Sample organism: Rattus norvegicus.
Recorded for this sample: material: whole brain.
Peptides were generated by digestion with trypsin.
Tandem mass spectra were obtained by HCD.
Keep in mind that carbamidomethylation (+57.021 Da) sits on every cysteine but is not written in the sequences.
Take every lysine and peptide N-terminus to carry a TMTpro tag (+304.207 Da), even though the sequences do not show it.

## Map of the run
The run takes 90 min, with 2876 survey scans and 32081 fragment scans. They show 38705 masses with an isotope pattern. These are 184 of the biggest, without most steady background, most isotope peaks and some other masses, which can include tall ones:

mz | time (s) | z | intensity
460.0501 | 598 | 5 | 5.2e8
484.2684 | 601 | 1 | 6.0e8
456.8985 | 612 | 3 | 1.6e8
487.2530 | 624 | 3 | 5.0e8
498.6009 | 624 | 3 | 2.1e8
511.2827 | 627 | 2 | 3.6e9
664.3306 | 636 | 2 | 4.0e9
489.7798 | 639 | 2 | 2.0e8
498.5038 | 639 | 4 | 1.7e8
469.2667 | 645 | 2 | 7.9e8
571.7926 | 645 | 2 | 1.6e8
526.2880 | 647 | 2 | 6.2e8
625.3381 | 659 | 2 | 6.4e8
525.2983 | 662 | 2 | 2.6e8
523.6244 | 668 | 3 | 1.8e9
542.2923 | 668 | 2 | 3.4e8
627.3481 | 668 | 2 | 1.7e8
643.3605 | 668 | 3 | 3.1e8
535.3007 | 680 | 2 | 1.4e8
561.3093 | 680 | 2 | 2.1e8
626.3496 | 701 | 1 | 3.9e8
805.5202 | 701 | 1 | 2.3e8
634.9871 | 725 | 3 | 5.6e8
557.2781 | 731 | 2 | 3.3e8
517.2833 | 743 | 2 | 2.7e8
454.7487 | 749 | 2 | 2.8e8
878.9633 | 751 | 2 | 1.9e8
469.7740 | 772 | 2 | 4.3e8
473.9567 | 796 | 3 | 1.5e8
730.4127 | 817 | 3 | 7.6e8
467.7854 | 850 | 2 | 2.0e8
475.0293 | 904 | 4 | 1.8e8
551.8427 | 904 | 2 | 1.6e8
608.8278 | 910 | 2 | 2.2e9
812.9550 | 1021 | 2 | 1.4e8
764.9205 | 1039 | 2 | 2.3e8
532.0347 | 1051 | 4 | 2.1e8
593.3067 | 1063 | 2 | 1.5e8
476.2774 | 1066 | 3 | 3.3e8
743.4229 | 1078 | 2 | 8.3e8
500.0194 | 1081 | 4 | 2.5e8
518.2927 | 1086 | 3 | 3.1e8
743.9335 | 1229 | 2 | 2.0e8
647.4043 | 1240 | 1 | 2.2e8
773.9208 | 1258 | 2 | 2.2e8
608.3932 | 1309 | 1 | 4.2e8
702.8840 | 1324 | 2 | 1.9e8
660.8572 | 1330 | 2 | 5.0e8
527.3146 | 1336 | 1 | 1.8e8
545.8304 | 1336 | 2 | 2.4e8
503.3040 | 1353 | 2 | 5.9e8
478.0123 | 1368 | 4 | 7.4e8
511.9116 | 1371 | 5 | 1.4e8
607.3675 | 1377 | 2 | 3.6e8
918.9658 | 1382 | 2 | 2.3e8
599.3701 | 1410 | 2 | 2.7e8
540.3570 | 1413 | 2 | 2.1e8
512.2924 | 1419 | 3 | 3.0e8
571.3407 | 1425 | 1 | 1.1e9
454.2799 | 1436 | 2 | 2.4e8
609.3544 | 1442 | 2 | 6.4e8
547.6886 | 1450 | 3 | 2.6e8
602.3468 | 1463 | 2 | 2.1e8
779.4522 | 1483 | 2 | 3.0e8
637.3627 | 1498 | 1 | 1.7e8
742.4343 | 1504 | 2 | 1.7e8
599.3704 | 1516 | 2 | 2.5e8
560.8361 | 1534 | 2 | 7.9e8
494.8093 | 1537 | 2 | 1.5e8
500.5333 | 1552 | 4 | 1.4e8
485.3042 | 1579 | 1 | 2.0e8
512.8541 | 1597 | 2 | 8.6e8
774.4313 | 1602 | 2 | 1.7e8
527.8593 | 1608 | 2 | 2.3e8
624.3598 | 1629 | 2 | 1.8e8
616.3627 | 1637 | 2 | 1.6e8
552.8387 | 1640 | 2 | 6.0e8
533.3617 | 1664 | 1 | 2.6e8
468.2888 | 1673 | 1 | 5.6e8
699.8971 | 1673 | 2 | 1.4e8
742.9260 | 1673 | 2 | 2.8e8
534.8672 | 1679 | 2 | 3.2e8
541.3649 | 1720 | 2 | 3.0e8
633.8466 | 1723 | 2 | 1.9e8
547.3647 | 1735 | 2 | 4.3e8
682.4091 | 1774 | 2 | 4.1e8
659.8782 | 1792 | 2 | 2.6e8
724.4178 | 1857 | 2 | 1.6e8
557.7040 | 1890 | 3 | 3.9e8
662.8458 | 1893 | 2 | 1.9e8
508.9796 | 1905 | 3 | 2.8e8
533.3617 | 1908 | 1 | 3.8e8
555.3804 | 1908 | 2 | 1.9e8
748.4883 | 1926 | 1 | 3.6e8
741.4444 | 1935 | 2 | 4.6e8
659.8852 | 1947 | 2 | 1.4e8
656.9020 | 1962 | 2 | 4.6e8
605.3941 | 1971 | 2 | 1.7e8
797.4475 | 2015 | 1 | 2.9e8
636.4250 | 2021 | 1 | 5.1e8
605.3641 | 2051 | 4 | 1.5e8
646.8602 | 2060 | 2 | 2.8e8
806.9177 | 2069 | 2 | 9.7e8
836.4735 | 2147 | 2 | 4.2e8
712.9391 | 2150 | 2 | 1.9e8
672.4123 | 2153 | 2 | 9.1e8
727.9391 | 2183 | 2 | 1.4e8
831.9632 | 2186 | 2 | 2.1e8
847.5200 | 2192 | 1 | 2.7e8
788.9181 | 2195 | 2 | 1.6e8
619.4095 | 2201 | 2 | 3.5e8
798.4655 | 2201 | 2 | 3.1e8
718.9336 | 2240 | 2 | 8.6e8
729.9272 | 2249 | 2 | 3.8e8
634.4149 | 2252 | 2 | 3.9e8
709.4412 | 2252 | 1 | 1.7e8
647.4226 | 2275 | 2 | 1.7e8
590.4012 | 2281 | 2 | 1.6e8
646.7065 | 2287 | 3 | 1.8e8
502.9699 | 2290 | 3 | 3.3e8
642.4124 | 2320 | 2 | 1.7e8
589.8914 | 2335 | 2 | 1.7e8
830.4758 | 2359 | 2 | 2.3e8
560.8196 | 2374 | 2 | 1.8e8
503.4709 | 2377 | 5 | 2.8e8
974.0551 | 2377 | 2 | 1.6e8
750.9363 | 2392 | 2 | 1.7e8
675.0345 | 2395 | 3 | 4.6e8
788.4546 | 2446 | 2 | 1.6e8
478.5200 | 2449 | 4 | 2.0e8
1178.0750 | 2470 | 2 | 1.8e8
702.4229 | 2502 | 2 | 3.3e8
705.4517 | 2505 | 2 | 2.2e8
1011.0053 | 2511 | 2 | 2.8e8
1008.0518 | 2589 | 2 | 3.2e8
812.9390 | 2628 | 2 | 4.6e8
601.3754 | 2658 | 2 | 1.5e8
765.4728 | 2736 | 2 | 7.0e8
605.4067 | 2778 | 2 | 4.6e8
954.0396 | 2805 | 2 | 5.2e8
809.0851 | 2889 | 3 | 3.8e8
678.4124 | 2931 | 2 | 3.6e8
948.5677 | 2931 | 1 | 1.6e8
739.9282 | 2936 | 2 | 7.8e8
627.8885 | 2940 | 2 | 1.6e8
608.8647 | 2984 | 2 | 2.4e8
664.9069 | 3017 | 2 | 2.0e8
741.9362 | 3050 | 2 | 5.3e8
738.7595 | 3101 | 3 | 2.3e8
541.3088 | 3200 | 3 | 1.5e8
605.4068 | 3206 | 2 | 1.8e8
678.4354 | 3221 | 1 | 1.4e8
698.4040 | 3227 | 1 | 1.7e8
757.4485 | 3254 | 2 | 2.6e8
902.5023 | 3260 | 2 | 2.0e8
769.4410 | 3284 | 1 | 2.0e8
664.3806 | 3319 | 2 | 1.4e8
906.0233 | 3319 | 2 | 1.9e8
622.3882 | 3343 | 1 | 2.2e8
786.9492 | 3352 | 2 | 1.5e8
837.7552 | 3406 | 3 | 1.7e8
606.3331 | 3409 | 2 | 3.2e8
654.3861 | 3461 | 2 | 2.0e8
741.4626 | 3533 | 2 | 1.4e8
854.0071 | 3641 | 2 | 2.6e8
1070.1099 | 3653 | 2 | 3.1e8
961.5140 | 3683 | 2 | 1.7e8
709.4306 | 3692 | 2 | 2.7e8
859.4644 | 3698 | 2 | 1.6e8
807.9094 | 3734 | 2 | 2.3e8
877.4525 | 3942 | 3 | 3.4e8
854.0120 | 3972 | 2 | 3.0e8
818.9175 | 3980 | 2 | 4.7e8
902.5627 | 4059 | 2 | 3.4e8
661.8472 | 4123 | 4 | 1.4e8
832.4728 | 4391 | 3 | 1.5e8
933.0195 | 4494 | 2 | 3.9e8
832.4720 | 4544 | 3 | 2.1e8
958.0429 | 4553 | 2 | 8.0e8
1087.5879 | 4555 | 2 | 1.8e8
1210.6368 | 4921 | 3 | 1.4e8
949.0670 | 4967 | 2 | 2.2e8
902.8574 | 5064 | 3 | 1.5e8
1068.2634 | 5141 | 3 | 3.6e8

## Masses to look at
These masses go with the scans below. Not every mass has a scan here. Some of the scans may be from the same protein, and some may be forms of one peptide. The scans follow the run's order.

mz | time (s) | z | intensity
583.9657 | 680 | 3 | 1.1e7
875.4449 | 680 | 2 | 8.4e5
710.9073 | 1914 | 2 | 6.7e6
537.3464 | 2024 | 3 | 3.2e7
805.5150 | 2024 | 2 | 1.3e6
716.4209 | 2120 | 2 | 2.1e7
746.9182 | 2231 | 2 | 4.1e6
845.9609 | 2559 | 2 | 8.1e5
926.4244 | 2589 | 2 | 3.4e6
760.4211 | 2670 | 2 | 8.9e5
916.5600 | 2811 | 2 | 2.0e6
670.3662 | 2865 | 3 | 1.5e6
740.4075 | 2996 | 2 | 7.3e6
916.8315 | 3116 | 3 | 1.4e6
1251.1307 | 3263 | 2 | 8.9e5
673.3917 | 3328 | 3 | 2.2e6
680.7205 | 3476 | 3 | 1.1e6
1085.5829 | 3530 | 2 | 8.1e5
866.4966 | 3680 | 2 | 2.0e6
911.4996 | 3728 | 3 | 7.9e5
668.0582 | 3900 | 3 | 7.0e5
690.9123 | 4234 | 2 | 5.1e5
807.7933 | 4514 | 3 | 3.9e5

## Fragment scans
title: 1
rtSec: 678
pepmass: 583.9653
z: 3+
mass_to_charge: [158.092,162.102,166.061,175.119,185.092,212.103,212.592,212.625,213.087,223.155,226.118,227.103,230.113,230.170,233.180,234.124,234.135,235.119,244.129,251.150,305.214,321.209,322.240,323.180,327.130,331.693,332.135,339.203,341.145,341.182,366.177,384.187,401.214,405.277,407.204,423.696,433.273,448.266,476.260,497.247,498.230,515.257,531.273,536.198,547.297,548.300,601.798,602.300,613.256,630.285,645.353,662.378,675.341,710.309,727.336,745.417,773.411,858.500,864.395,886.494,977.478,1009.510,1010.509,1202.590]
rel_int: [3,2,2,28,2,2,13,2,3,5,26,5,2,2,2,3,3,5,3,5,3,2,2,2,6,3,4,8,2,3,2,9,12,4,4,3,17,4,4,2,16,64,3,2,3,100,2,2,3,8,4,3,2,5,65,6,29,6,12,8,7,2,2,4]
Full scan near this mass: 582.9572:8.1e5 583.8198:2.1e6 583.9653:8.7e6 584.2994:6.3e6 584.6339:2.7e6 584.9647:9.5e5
Leading candidate: QDPQLHPDNPER (99%)
Assignments: {"b2": 548.300, "y6": 727.336, "y4": 515.257, "b4": 773.411, "y1": 175.119, "int PQ": 226.118, "b1": 433.273, "y4-NH3": 498.230, "y3": 401.214, "y7": 864.395, "y3-NH3": 384.187, "b5": 886.494, "int PQL": 339.203, "y5": 630.285, "y8": 977.478, "a5": 858.500, "int PDN": 327.130, "a4": 745.417, "y6-NH3": 710.309, "int HP": 235.119, "int LH": 251.150, "int PE": 227.103, "int LH-CO": 223.155, "a1": 405.277, "int PQLH": 476.260, "y10": 1202.590, "b3": 645.353, "y5-NH3": 613.256, "y1-NH3": 158.092, "int DP": 213.087, "whole tag": 305.214, "y7-H2O²⁺": 423.696, "b2-NH3": 531.273, "y4-H2O": 497.247, "y10²⁺+i": 602.300, "int NP": 212.103, "y10²⁺": 601.798, "int DPQ": 341.145, "b9²⁺": 675.341, "int DP-CO": 185.092}

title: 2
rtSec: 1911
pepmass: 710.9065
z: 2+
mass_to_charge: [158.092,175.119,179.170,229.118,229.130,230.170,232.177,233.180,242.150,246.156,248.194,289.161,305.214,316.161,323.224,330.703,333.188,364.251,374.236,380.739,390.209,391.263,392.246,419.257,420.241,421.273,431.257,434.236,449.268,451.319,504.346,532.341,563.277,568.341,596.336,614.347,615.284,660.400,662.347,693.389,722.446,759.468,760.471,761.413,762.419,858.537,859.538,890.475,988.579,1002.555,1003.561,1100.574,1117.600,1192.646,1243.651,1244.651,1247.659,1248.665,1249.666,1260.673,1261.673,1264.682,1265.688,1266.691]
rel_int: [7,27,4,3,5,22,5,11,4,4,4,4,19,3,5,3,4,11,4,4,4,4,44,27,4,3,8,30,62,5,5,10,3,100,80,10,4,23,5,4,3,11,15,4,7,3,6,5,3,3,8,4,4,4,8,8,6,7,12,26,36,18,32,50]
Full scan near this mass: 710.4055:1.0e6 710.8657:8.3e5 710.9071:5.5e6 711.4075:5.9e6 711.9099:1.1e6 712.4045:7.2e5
Leading candidate: NLQVVETSAR (99%)
Assignments: {"y4": 434.236, "y1": 175.119, "b1": 419.257, "b3": 660.400, "whole tag": 305.214, "b4": 759.468, "b2": 532.341, "y1-NH3": 158.092, "y2-NH3": 229.130, "y6": 662.347, "a2": 504.346, "y2": 246.156, "y7": 761.413, "a1": 391.263, "y3": 333.188, "y3-NH3": 316.161, "b5": 858.537, "y5": 563.277, "y9": 1002.555}

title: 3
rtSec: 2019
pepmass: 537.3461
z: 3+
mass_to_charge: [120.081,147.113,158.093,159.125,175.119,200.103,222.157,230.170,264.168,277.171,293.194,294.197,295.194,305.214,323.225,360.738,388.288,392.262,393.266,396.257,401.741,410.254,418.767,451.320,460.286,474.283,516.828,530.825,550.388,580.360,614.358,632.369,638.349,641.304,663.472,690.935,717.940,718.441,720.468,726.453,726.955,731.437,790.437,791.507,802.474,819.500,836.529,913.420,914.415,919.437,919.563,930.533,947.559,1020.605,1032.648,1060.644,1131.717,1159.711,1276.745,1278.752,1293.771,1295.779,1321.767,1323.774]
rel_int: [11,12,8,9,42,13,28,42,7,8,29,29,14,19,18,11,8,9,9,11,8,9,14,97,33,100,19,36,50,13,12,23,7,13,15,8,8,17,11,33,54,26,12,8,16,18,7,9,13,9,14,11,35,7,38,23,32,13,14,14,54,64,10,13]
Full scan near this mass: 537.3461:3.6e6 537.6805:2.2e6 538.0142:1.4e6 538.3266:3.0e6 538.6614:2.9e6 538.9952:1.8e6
Leading candidate: RSTVAQLVK (95%)
Assignments: {"b6²⁺": 474.283, "y1": 451.320, "y2": 550.388, "a7": 1032.648, "b7²⁺": 530.825, "b6": 947.559, "a8": 1131.717, "b4-NH3": 731.437, "b3-NH3": 632.369, "b7": 1060.644, "whole tag": 305.214, "b5": 819.500, "b5-NH3": 802.474, "y3": 663.472, "a6": 919.563, "b8²⁺": 580.360, "b8": 1159.711, "b6-NH3": 930.533, "b5²⁺": 410.254, "a5": 791.507, "b5-NH3²⁺": 401.741}

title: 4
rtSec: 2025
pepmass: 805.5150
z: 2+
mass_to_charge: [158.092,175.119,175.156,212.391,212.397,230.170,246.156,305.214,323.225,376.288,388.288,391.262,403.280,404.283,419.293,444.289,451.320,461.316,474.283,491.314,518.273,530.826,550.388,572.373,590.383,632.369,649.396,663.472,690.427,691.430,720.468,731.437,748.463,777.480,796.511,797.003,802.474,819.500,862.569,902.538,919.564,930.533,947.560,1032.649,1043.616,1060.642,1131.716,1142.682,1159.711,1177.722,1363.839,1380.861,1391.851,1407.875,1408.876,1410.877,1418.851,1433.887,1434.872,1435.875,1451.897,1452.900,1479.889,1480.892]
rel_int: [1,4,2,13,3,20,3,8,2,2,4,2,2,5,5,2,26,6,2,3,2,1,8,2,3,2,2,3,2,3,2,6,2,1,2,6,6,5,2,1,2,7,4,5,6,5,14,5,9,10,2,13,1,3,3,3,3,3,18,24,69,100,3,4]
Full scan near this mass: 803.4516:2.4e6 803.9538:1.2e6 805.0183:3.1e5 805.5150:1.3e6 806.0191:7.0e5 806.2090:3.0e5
Same neutral mass as scan 3, at another charge and at about the same time. Recurring here: scan 3's b6, b6²⁺, b7, b7²⁺, b8, y1, y2 and y3.
Leading candidate: RSTVAQLVK (99%)
Assignments: {"y1": 451.320, "a8": 1131.716, "b8": 1159.711, "whole tag": 305.214, "y2": 550.388, "b6-NH3": 930.533, "b1": 461.316, "p-NH3²⁺": 797.003, "b7-NH3": 1043.616, "b4-NH3": 731.437, "b5-NH3": 802.474, "b7": 1060.642, "b5": 819.500, "a7": 1032.649, "b8-NH3": 1142.682, "b6": 947.560, "y3": 663.472, "y5": 862.569, "b3-NH3": 632.369, "a4": 720.468, "b6²⁺": 474.283, "a6": 919.564, "b4": 748.463, "p-H2O²⁺": 796.511, "b3": 649.396, "b7²⁺": 530.826}

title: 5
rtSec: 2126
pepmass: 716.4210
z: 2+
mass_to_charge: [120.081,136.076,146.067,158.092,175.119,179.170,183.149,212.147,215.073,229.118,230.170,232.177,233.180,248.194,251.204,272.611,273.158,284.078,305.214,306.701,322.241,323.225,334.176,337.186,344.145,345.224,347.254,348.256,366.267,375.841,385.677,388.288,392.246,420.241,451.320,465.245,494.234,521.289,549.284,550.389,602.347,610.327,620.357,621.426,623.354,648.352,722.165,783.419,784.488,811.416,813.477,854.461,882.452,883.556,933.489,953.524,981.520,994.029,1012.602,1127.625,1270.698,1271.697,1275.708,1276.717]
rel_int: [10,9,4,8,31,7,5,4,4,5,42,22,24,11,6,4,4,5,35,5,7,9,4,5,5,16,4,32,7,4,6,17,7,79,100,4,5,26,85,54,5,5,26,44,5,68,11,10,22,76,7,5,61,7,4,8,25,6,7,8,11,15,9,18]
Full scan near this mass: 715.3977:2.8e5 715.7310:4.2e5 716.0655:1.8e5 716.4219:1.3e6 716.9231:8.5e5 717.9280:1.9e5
Leading candidate: DEVYAVK (99%)
Assignments: {"y1": 451.320, "b2": 549.284, "b1": 420.241, "b4": 811.416, "b3": 648.352, "b5": 882.452, "y2": 550.389, "y3": 621.426, "whole tag": 305.214, "a3": 620.357, "a2": 521.289, "b6": 981.520, "y4": 784.488, "a4": 783.419, "Y immonium": 136.076, "a6": 953.524, "a1": 392.246, "y6": 1012.602, "y5": 883.556, "a5": 854.461, "int EV": 229.118, "int VYA": 334.176}

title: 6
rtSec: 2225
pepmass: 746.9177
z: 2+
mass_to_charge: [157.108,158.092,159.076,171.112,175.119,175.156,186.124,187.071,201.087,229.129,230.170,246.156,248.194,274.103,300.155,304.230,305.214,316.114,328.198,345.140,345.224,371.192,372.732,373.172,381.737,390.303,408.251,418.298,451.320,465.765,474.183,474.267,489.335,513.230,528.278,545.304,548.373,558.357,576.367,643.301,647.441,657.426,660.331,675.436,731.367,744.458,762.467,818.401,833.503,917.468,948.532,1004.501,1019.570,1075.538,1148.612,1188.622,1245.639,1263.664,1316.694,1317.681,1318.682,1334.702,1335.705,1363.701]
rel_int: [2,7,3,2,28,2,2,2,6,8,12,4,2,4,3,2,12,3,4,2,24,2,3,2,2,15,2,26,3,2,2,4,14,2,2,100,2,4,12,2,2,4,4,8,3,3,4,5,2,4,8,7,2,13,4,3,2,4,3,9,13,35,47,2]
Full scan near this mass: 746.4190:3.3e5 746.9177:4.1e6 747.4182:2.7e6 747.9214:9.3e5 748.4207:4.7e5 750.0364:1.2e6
Leading candidate: LASVSADAEVAR (99%)
Assignments: {"y5": 545.304, "y1": 175.119, "b1": 418.298, "y3": 345.224, "a1": 390.303, "b2": 489.335, "y11": 1075.538, "b3": 576.367, "whole tag": 305.214, "y2-NH3": 229.129, "b7": 948.532, "b4": 675.436, "y1-NH3": 158.092, "y10": 1004.501, "int AE": 201.087, "y8": 818.401, "y3-NH3": 328.198, "b5": 762.467, "b3-H2O": 558.357, "y2": 246.156, "b9": 1148.612, "b4-H2O": 657.426, "int SAD": 274.103, "y4": 474.267, "y6": 660.331, "y9": 917.468, "int AEV": 300.155, "b5-H2O": 744.458, "int DAE": 316.114, "int AS": 159.076, "y7": 731.367, "b6": 833.503, "y6-NH3": 643.301, "int AD": 187.071, "a3": 548.373, "b8": 1019.570, "y5-NH3": 528.278, "int VA": 171.112, "int VSAD": 373.172, "y1-H2O": 157.108, "int AEVA": 371.192, "a4": 647.441, "int SADA": 345.140}

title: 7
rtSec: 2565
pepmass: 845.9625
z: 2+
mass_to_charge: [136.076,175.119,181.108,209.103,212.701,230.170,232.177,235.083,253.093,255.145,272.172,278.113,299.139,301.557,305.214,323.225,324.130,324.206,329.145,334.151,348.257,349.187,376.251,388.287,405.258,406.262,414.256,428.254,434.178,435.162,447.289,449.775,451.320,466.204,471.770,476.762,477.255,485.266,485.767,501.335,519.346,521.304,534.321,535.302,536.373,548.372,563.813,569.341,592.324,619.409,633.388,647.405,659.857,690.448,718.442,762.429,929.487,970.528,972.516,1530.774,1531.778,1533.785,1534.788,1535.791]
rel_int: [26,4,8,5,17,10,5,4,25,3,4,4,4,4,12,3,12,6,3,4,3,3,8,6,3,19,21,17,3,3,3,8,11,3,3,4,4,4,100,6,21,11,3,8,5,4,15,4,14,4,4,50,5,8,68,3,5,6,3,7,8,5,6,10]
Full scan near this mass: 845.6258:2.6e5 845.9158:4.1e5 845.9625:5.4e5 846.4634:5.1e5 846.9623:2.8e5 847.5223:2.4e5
Leading candidate: AASVECISPVTPR (90%)
Assignments: {"whole tag": 305.214, "b1": 376.251, "y8": 929.487, "y2": 272.172, "y1": 175.119, "b4": 633.388, "y5": 569.341, "b3": 534.321, "b2": 447.289, "a1": 348.257, "y2-NH3": 255.145, "b5": 762.429}

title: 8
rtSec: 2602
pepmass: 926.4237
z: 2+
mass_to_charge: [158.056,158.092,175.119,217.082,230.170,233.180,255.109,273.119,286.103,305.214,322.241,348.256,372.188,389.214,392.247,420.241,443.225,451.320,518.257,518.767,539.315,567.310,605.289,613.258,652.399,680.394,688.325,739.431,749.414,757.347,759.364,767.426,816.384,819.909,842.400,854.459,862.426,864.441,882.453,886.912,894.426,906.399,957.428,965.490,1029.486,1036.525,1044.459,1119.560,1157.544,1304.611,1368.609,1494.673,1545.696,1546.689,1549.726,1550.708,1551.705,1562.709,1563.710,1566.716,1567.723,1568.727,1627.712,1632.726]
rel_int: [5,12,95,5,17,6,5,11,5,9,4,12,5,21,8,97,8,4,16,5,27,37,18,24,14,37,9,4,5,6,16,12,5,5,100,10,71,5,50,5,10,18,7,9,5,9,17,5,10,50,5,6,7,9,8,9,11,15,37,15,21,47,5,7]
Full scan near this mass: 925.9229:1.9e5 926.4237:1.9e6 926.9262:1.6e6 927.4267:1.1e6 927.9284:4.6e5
Leading candidate: DFLSDM(+15.99)AM(+15.99)SEVDR (99%)
Assignments: {"b1": 420.241, "y1": 175.119, "b5": 882.453, "b3": 680.394, "b2": 567.310, "a2": 539.315, "y3": 389.214, "y5": 605.289, "y8-CH4SO": 906.399, "y4": 518.257, "y7-CH4SO": 759.364, "b11": 1562.709, "a3": 652.399, "y1-NH3": 158.092, "b4": 767.426, "y2-NH3": 273.119, "a5": 854.459, "p-CH4SO²⁺": 894.426, "whole tag": 305.214, "b6-CH4SO": 965.490, "b7-CH4SO": 1036.525, "y6-CH4SO": 688.325, "a1": 392.247, "y12-CH4SO": 1368.609, "y3-NH3": 372.188, "b5-H2O": 864.441, "b6": 1029.486, "int SE": 217.082, "b4-H2O": 749.414, "a4": 739.431}

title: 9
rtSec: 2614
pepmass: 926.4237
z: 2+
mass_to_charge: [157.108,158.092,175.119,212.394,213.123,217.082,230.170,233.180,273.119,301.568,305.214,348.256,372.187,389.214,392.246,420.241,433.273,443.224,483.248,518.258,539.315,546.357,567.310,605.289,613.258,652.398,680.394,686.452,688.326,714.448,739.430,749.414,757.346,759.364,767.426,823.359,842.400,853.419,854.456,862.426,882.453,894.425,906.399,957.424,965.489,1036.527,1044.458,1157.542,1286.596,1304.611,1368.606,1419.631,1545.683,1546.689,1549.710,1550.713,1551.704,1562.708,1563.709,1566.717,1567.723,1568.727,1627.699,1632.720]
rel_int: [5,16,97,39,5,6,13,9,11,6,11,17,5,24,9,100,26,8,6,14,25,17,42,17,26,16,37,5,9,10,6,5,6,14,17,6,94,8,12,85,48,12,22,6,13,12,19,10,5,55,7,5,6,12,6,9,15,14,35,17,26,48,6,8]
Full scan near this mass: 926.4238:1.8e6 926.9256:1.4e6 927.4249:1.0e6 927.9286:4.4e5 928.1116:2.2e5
Same precursor as scan 8 and at about the same time. Recurring here: that scan's b3, b4, b5, b11, y1, y3, y4 and y5.
Leading candidate: DFLSDM(+15.99)AM(+15.99)SEVDR (99%)
Assignments: {"b1": 420.241, "y1": 175.119, "b5": 882.453, "b2": 567.310, "b3": 680.394, "a2": 539.315, "y3": 389.214, "y8-CH4SO": 906.399, "b4": 767.426, "y5": 605.289, "y1-NH3": 158.092, "a3": 652.398, "y4": 518.258, "b11": 1562.708, "y7-CH4SO": 759.364, "b6-CH4SO": 965.489, "p-CH4SO²⁺": 894.425, "b7-CH4SO": 1036.527, "a5": 854.456, "y2-NH3": 273.119, "whole tag": 305.214, "y6-CH4SO": 688.326, "a1": 392.246, "y12-CH4SO": 1368.606, "y7": 823.359, "a4": 739.430, "y1-H2O": 157.108, "y3-NH3": 372.187, "b4-H2O": 749.414}

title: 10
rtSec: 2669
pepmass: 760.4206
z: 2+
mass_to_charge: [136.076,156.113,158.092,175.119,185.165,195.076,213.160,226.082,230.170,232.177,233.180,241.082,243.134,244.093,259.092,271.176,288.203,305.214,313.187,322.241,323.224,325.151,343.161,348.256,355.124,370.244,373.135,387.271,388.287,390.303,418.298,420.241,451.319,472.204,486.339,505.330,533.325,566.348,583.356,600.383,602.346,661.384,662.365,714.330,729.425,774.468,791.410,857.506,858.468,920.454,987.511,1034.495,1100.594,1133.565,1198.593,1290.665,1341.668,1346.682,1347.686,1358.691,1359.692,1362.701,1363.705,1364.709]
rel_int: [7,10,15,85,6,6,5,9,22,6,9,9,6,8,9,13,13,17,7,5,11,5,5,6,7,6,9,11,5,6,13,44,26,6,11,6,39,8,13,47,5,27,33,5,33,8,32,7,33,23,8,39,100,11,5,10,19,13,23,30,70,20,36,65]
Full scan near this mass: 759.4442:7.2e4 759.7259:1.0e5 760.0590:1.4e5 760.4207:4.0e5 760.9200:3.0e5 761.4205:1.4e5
Leading candidate: DLEEENVVLR (99%)
Assignments: {"y9": 1100.594, "y1": 175.119, "y5": 600.383, "b1": 420.241, "b6": 1034.495, "b2": 533.325, "b3": 662.365, "y7": 858.468, "y6": 729.425, "b4": 791.410, "b5": 920.454, "whole tag": 305.214, "y1-NH3": 158.092, "y2-NH3": 271.176, "y2": 288.203, "y5-NH3": 583.356, "y4": 486.339, "y3": 387.271, "b7": 1133.565, "int EE": 259.092, "int EE-H2O": 241.082, "int EN-H2O": 226.082, "int EEN": 373.135, "y8": 987.511, "int EN": 244.093, "int NVV": 313.187, "int EEN-H2O": 355.124, "a2": 505.330, "y3-NH3": 370.244, "int VL-CO": 185.165, "int LE": 243.134, "int EENV": 472.204, "int ENV-H2O": 325.151, "int VL": 213.160, "int ENV": 343.161}

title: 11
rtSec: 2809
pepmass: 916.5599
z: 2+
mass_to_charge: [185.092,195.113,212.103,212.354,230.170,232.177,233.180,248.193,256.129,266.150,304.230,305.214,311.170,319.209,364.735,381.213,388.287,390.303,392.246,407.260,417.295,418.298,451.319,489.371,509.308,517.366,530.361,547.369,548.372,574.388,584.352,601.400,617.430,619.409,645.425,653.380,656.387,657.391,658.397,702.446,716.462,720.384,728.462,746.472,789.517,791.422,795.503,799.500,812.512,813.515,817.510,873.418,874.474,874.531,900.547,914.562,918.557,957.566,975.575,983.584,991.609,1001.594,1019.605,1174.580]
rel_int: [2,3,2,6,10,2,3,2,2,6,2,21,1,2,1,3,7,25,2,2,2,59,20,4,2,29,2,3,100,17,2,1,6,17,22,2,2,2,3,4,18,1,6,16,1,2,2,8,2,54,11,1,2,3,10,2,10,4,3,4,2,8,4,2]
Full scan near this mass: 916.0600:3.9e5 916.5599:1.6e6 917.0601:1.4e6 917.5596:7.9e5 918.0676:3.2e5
Leading candidate: LVGATATTPPAPK (99%)
Assignments: {"y2": 548.372, "b1": 418.298, "y5": 813.515, "b2": 517.366, "a1": 390.303, "b4": 645.425, "whole tag": 305.214, "y1": 451.319, "y4": 716.462, "b3": 574.388, "y3": 619.409, "b5": 746.472, "b6": 817.510, "b7": 918.557, "b7-H2O": 900.547, "b8-H2O": 1001.594, "b6-H2O": 799.500, "a4": 617.430, "int PPA": 266.150, "b5-H2O": 728.462, "b8": 1019.605, "a2": 489.371, "int PP": 195.113, "y6": 914.562, "a8": 991.609, "y2-H2O": 530.361, "y3-H2O": 601.400, "a6": 789.517}

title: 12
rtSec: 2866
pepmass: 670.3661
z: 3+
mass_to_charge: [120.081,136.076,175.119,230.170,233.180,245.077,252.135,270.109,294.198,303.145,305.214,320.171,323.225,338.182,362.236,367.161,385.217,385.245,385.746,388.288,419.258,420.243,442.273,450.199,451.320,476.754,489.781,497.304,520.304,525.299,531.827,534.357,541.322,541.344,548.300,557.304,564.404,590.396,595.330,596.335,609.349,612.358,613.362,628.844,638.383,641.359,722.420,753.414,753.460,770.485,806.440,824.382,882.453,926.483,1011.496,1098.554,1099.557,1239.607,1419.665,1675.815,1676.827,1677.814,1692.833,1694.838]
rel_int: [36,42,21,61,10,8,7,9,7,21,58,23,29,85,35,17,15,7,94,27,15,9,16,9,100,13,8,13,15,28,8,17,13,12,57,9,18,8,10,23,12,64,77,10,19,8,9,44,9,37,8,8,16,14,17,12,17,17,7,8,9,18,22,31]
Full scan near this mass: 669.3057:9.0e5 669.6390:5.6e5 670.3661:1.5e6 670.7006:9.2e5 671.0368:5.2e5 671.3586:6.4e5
Leading candidate: GYLDEELDYRK (99%)
Assignments: {"y1": 451.320, "y3²⁺": 385.746, "whole tag": 305.214, "b4": 753.414, "Y immonium": 136.076, "y3": 770.485, "b1": 362.236, "b2": 525.299, "b3": 638.383, "b8": 1239.607, "b6": 1011.496, "b5": 882.453, "a2": 497.304, "y7²⁺": 628.844, "y3-NH3": 753.460, "y2-NH3": 590.396}

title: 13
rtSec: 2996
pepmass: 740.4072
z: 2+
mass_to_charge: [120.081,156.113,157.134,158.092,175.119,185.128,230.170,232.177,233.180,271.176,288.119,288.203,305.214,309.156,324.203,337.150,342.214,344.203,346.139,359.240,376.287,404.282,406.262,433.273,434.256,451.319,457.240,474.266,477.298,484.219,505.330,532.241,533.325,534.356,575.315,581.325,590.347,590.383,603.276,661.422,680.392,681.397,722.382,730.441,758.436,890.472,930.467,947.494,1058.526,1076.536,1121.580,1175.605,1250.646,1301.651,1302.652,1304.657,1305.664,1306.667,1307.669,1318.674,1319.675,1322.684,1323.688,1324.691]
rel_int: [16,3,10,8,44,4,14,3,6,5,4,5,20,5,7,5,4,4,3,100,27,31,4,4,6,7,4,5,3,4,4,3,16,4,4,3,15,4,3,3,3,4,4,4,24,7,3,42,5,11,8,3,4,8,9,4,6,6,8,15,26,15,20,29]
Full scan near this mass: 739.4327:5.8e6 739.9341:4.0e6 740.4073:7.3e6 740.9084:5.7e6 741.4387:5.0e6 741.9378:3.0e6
Leading candidate: VEGPAFTDAIR (99%)
Assignments: {"y3": 359.240, "y1": 175.119, "y9": 947.494, "b1": 404.282, "a1": 376.287, "b5": 758.436, "whole tag": 305.214, "F immonium": 120.081, "b2": 533.325, "b3": 590.347, "y10": 1076.536, "int AI-CO": 157.134, "y1-NH3": 158.092, "b8": 1121.580, "y8": 890.472, "y4": 474.266, "y2-NH3": 271.176, "y10-H2O": 1058.526, "y2": 288.203, "y6": 722.382, "int AI": 185.128, "y3-NH3": 342.214, "y4-NH3": 457.240, "a5": 730.441, "int TDA": 288.119, "y5": 575.315, "a2": 505.330, "y9-NH3": 930.467, "int PAFTDA": 603.276, "int PAFTD": 532.241}

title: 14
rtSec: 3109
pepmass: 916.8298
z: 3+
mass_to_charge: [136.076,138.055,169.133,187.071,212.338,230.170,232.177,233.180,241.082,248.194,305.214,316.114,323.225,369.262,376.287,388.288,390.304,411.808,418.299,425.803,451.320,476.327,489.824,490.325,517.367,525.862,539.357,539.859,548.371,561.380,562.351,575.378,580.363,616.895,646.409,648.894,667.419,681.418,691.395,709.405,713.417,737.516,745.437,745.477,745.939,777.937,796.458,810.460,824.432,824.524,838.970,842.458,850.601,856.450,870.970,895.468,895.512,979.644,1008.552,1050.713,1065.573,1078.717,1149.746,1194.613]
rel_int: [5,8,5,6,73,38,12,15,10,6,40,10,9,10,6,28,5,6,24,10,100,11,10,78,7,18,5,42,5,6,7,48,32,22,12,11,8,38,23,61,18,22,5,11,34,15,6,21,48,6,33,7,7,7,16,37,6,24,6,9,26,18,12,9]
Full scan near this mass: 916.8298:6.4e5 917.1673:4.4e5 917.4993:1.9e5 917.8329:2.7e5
Leading candidate: KLEVAM(+15.99)EEEGLADEEK (99%)
Assignments: {"y1": 451.320, "b3²⁺": 490.325, "y3": 709.405, "b5²⁺": 575.378, "y4": 824.432, "b4²⁺": 539.859, "whole tag": 305.214, "y5": 895.468, "y2": 580.363, "y7": 1065.573, "b3": 979.644, "y3-H2O": 691.395, "b1": 737.516, "b4": 1078.717, "b7²⁺": 713.417, "b10²⁺": 870.970, "b8²⁺": 777.937, "b5": 1149.746, "b6²⁺": 648.894, "b1²⁺": 369.262, "b2²⁺": 425.803, "int EEG": 316.114, "y8": 1194.613, "a4": 1050.713, "b2": 850.601, "y2-H2O": 562.351, "b9²⁺": 842.458, "int EG": 187.071, "y6": 1008.552}

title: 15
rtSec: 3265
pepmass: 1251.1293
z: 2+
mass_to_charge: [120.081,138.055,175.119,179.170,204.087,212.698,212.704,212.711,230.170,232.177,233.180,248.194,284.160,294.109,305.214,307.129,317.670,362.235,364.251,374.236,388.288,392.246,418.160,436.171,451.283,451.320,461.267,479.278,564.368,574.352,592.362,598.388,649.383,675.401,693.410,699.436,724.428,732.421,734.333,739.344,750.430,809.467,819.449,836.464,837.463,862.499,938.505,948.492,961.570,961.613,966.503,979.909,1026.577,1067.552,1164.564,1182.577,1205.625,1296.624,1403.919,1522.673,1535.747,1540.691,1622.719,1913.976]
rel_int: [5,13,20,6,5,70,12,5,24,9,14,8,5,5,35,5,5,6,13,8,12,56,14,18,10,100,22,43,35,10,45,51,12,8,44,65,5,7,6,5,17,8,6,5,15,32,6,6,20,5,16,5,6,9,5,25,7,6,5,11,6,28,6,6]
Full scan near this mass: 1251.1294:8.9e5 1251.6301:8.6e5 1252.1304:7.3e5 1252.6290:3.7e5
Leading candidate: SSLTGSETDNEDVYTFK (99%)
Assignments: {"y1": 451.320, "y3": 699.436, "b1": 392.246, "y2": 598.388, "b3": 592.362, "b4": 693.410, "b2": 479.278, "a3": 564.368, "whole tag": 305.214, "y4": 862.499, "b12": 1540.691, "b9": 1182.577, "b2-H2O": 461.267, "y5": 961.570, "b5": 750.430, "b7": 966.503, "b6": 837.463, "a1": 364.251, "b12-H2O": 1522.673, "a2": 451.283, "b3-H2O": 574.352, "b8": 1067.552, "b4-H2O": 675.401, "a6": 809.467, "y7": 1205.625, "b5-H2O": 732.421, "y10": 1535.747, "b10": 1296.624, "a7": 938.505, "b6-H2O": 819.449, "b7-H2O": 948.492, "b9-H2O": 1164.564, "F immonium": 120.081}

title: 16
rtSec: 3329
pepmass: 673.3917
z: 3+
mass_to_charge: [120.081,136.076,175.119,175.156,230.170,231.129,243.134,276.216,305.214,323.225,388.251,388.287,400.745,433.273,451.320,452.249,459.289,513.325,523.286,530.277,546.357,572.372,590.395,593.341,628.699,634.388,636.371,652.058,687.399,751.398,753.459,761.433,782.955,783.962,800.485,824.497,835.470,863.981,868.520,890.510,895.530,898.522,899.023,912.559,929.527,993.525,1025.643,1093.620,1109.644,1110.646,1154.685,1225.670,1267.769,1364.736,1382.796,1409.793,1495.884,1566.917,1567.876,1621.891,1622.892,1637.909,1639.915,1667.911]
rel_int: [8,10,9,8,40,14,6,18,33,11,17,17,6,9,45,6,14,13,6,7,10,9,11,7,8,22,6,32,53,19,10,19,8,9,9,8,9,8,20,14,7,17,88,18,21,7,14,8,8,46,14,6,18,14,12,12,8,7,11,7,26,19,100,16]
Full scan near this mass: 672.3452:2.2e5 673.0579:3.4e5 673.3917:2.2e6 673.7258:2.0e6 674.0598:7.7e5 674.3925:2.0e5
Leading candidate: M(+15.99)ALDIEIAAYRK (99%)
Assignments: {"b4-CH4SO": 687.399, "y1": 451.320, "whole tag": 305.214, "p-CH4SO³⁺": 652.058, "y8²⁺": 634.388, "b6-CH4SO": 929.527, "b4": 751.398, "y8": 1267.769, "y5": 912.559, "y7": 1154.685, "y6": 1025.643, "b2-CH4SO": 459.289, "y6²⁺": 513.325, "y9": 1382.796, "y2-NH3": 590.395, "y3-NH3": 753.459, "Y immonium": 136.076, "b5-CH4SO": 800.485, "b3-CH4SO": 572.372, "y11²⁺": 783.962, "y10": 1495.884, "y4-NH3": 824.497, "y11": 1566.917, "b6": 993.525, "y5-NH3": 895.530, "b1": 452.249, "b3": 636.371, "b2": 523.286}

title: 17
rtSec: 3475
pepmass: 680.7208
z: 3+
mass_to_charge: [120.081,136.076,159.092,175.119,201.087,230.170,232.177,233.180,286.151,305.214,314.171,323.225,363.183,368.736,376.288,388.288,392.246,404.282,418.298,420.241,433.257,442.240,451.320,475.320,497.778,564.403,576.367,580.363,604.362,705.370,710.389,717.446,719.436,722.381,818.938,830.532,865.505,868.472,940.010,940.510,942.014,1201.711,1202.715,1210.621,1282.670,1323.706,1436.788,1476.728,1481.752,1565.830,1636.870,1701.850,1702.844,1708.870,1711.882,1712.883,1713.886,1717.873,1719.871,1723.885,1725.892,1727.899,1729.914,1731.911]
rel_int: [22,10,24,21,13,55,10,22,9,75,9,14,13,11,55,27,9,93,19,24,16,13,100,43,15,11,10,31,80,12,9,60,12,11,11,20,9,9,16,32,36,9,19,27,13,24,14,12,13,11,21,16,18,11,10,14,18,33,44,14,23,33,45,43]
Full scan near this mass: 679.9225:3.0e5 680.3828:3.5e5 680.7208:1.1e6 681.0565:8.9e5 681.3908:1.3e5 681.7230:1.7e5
Leading candidate: VAELLSEEEREK (99%)
Assignments: {"y1": 451.320, "b1": 404.282, "b3": 604.362, "whole tag": 305.214, "b4": 717.446, "a1": 376.288, "b2": 475.320, "y2": 580.363, "y7": 1210.621, "y8": 1323.706, "y11": 1636.870, "b5": 830.532, "y4²⁺": 433.257, "y5²⁺": 497.778, "y9": 1436.788, "int AE": 201.087, "y3-NH3": 719.436, "y10": 1565.830, "b10-NH3²⁺": 722.381, "y3²⁺": 368.736, "y11²⁺": 818.938, "a3": 576.367, "y9-NH3²⁺": 710.389, "int AEL": 314.171, "int ER": 286.151, "y4": 865.505}

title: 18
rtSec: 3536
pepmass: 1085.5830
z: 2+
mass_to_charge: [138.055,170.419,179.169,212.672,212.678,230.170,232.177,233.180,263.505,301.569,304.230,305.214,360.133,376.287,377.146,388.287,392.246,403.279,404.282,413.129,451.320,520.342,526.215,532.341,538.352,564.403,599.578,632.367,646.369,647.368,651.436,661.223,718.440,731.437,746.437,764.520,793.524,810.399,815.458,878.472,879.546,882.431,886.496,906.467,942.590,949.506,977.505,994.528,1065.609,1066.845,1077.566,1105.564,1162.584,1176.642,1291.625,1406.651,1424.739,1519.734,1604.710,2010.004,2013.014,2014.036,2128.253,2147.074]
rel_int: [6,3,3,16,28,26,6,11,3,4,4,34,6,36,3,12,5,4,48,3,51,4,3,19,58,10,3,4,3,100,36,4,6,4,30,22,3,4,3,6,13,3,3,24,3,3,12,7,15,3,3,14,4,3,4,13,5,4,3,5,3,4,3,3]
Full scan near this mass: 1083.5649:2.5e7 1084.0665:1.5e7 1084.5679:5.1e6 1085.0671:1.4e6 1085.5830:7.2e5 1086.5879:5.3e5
Leading candidate: VQDVCAQGEDILSK (99%)
Assignments: {"b3": 647.368, "y2": 538.352, "y1": 451.320, "b1": 404.282, "a1": 376.287, "y3": 651.436, "whole tag": 305.214, "b4": 746.437, "b5": 906.467, "y4": 764.520, "b2": 532.341, "y7": 1065.609, "b7": 1105.564, "b10": 1406.651, "y5": 879.546, "b6": 977.505, "a4": 718.440, "int CAQ": 360.133, "a5": 878.472, "y10": 1424.739, "y2-H2O": 520.342, "b11": 1519.734, "b8": 1162.584, "b9": 1291.625, "y8-NH3": 1176.642, "a7": 1077.566, "a6": 949.506}

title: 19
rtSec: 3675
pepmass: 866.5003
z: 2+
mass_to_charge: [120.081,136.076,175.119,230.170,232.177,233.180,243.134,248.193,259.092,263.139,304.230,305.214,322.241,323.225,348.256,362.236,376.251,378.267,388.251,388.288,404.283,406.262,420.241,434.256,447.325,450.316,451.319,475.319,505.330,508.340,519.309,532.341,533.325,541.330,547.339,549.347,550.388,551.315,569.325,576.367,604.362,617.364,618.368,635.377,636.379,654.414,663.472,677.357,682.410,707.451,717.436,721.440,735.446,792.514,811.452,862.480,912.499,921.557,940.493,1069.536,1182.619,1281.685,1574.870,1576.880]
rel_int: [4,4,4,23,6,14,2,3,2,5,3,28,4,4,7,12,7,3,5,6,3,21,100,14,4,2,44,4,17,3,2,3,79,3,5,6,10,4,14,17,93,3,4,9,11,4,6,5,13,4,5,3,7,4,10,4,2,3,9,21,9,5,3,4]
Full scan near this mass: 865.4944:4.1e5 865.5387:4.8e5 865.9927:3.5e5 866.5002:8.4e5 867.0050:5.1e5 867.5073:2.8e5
Leading candidate: TYLEEELVK (90%)
Assignments: {"y1": 451.319, "whole tag": 305.214, "b6": 1069.536, "b1": 406.262, "b2": 569.325, "b3": 682.410, "b4": 811.452, "y2": 550.388, "b5": 940.493, "b7": 1182.619, "y3": 663.472, "y4-NH3²⁺": 388.251, "b8": 1281.685, "a3": 654.414, "Y immonium": 136.076, "y4": 792.514, "b2-H2O": 551.315, "a2": 541.330, "a1": 378.267, "y5": 921.557, "a5": 912.499}

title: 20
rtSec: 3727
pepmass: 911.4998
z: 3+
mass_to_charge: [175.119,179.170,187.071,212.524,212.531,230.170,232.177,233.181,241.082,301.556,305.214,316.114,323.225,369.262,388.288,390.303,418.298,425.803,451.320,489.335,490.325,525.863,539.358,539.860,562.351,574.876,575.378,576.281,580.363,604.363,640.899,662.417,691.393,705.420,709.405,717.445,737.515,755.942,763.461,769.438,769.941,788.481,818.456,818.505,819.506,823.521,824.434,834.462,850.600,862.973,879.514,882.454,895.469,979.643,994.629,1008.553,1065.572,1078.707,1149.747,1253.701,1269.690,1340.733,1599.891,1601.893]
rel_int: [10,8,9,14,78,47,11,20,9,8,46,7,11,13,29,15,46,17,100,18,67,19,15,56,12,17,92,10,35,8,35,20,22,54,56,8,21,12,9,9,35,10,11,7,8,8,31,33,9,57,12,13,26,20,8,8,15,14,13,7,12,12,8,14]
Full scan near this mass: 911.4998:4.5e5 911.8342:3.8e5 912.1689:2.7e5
Relative to scan 14, this peptide measures about 15.99 Da lighter. The peaks in common include that scan's b5²⁺, y1, y2, y3, y4, y5, y6 and y7. Moved by the same mass, divided by the ion's charge: that scan's b6²⁺ to 640.899, b7²⁺ to 705.420, b8²⁺ to 769.941, b9²⁺ to 834.462, b10²⁺ to 862.973.
Leading candidate: KLEVAMEEEGLADEEK (99%)
Assignments: {"y1": 451.320, "b5²⁺": 575.378, "b3²⁺": 490.325, "b10²⁺": 862.973, "y3": 709.405, "b4²⁺": 539.860, "b7²⁺": 705.420, "whole tag": 305.214, "b8²⁺": 769.941, "y2": 580.363, "b6²⁺": 640.899, "b9²⁺": 834.462, "y4": 824.434, "y5": 895.469, "y3-H2O": 691.393, "b1": 737.515, "b3": 979.643, "b2²⁺": 425.803, "y7": 1065.572, "b4": 1078.707, "b1²⁺": 369.262, "b5": 1149.747, "y2-H2O": 562.351, "int EG": 187.071, "b2": 850.600, "y6": 1008.553, "int EEG": 316.114}

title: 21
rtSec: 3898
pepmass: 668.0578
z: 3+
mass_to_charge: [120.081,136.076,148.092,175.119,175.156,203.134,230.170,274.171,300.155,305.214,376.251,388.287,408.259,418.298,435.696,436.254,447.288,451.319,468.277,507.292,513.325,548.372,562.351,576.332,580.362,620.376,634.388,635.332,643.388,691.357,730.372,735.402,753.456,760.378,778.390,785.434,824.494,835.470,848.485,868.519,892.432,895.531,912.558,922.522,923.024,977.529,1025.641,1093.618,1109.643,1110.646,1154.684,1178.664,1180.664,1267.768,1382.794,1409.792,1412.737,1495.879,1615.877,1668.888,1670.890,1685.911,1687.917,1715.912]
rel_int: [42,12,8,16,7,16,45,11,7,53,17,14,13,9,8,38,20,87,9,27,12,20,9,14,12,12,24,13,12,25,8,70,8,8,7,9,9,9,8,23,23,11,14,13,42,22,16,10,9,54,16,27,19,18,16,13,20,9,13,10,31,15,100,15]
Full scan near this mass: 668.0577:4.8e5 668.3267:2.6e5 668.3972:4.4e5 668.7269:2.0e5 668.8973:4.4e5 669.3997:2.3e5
Against scan 16, this peptide measures about 16.00 Da lighter. The peaks in common include that scan's y5, y6, y6²⁺, y7, y8, y8²⁺, y9 and y10. Shifted by that mass: scan 16's b1 to 436.254, b2 to 507.292, b3 to 620.376, b4 to 735.402, b6 to 977.529.
Leading candidate: MALDIEIAAYRK (99%)
Assignments: {"y1": 451.319, "b4": 735.402, "whole tag": 305.214, "b1": 436.254, "b2": 507.292, "y8²⁺": 634.388, "b6": 977.529, "y8": 1267.768, "y7": 1154.684, "y6": 1025.641, "y9": 1382.794, "y5": 912.558, "a1": 408.259, "Y immonium": 136.076, "b3": 620.376, "y6²⁺": 513.325, "y5-NH3": 895.531, "y10": 1495.879, "y4-NH3": 824.494, "y3-NH3": 753.456, "b5": 848.485, "int ALD": 300.155}

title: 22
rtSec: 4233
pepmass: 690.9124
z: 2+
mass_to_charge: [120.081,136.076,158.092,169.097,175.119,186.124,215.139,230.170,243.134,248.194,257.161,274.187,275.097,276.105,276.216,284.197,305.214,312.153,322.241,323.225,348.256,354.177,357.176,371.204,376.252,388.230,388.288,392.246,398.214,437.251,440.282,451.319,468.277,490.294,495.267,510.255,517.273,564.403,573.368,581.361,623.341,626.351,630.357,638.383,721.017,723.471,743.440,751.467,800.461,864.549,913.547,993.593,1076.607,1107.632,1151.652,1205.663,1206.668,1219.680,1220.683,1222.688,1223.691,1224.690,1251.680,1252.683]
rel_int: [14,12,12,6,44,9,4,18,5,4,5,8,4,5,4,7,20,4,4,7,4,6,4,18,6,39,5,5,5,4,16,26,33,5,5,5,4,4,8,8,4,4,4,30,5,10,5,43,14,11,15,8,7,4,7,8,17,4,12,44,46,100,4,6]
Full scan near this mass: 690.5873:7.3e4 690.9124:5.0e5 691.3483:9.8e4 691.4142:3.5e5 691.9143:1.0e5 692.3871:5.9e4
Leading candidate: YLGLLENVR (99%)
Assignments: {"y1": 175.119, "b4": 751.467, "y3": 388.230, "b1": 468.277, "b3": 638.383, "whole tag": 305.214, "y3-NH3": 371.204, "a1": 440.282, "y8": 913.547, "y7": 800.461, "y1-NH3": 158.092, "Y immonium": 136.076, "b5": 864.549, "a4": 723.471, "b2": 581.361, "b6": 993.593, "y2": 274.187, "int LGL": 284.197, "y2-NH3": 257.161, "int LE": 243.134, "y6": 743.440, "int LE-CO": 215.139, "y5": 630.357, "b7": 1107.632, "y4": 517.273, "int LEN": 357.176}

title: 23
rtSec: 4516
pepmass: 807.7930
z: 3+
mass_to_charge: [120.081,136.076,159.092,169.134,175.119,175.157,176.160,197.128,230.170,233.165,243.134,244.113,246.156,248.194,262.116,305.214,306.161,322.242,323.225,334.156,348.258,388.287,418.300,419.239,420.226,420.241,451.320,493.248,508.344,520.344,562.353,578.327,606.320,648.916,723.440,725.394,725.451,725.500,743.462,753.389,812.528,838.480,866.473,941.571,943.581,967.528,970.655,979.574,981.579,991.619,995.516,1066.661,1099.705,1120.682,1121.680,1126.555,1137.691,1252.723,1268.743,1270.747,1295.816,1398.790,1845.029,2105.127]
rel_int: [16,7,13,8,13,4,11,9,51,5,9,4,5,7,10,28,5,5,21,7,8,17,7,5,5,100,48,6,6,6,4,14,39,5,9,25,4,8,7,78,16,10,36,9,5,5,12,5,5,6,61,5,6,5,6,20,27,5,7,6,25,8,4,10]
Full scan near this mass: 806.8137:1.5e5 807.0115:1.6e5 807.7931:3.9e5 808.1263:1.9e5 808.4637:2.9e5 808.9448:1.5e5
Leading candidate: DWFIEMPVESKK (99%)
Assignments: {"b1": 420.241, "b3": 753.389, "b5": 995.516, "y1": 451.320, "b2": 606.320, "b4": 866.473, "whole tag": 305.214, "a3": 725.394, "y6": 1295.816, "b6": 1126.555, "F immonium": 120.081, "a2": 578.327, "W immonium": 159.092, "y3": 970.655, "a4": 838.480, "int PV": 197.128, "int IE": 243.134, "int PV-CO": 169.134, "int WF": 334.156, "y4": 1099.705, "int SK": 520.344, "int WF-CO": 306.161}

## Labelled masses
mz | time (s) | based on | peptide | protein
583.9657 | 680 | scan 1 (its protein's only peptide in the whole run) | QDPQLHPDNPER | Mrpl28 (rests on one peptide)
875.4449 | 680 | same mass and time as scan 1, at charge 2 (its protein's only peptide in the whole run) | QDPQLHPDNPER | Mrpl28 (rests on one peptide)
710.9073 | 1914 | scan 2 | NLQVVETSAR | Arhgap35
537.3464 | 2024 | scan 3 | RSTVAQLVK | Atp5f1a
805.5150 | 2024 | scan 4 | RSTVAQLVK | Atp5f1a
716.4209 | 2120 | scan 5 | DEVYAVK | Prkce
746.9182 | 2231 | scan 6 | LASVSADAEVAR | Map2
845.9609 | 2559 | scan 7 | AASVECISPVTPR | Shc3
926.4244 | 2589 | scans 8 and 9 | DFLSDM(+15.99)AM(+15.99)SEVDR | Syngap1
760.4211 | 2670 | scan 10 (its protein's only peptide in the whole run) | DLEEENVVLR | Trak1 (rests on one peptide)
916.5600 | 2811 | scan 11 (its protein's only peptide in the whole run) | LVGATATTPPAPK | Fyttd1 (rests on one peptide)
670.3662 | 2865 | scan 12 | GYLDEELDYRK | Jakmip3
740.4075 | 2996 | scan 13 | VEGPAFTDAIR | Niban2
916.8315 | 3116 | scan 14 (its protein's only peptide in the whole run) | KLEVAM(+15.99)EEEGLADEEK | Stk38l (rests on one peptide)
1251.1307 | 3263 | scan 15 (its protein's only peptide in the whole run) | SSLTGSETDNEDVYTFK | Gab2 (rests on one peptide)
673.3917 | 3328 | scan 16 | M(+15.99)ALDIEIAAYRK | Nefm (or a close relative)
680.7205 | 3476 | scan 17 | VAELLSEEEREK | Jakmip3
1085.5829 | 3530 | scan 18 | VQDVCAQGEDILSK | Spta1
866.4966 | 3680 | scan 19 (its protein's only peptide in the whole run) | TYLEEELVK | Itpkc (rests on one peptide)
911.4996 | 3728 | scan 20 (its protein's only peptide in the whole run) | KLEVAMEEEGLADEEK | Stk38l (rests on one peptide)
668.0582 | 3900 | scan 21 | MALDIEIAAYRK | Nefm (or a close relative)
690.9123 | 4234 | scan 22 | YLGLLENVR | Myo1b (or a close relative)
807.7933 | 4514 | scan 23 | DWFIEMPVESKK | Map2

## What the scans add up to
- Scans 6 and 23: 2 peptides of Microtubule-associated protein 2 (Map2, P15146). These scans cover residues 264-275 and 823-834 of its 1861 residues.
- Scans 12 and 17: 2 peptides of Janus kinase and microtubule interacting protein 3 (Jakmip3, D3ZXX4). These scans cover residues 722-732 and 761-772 of its 846 residues.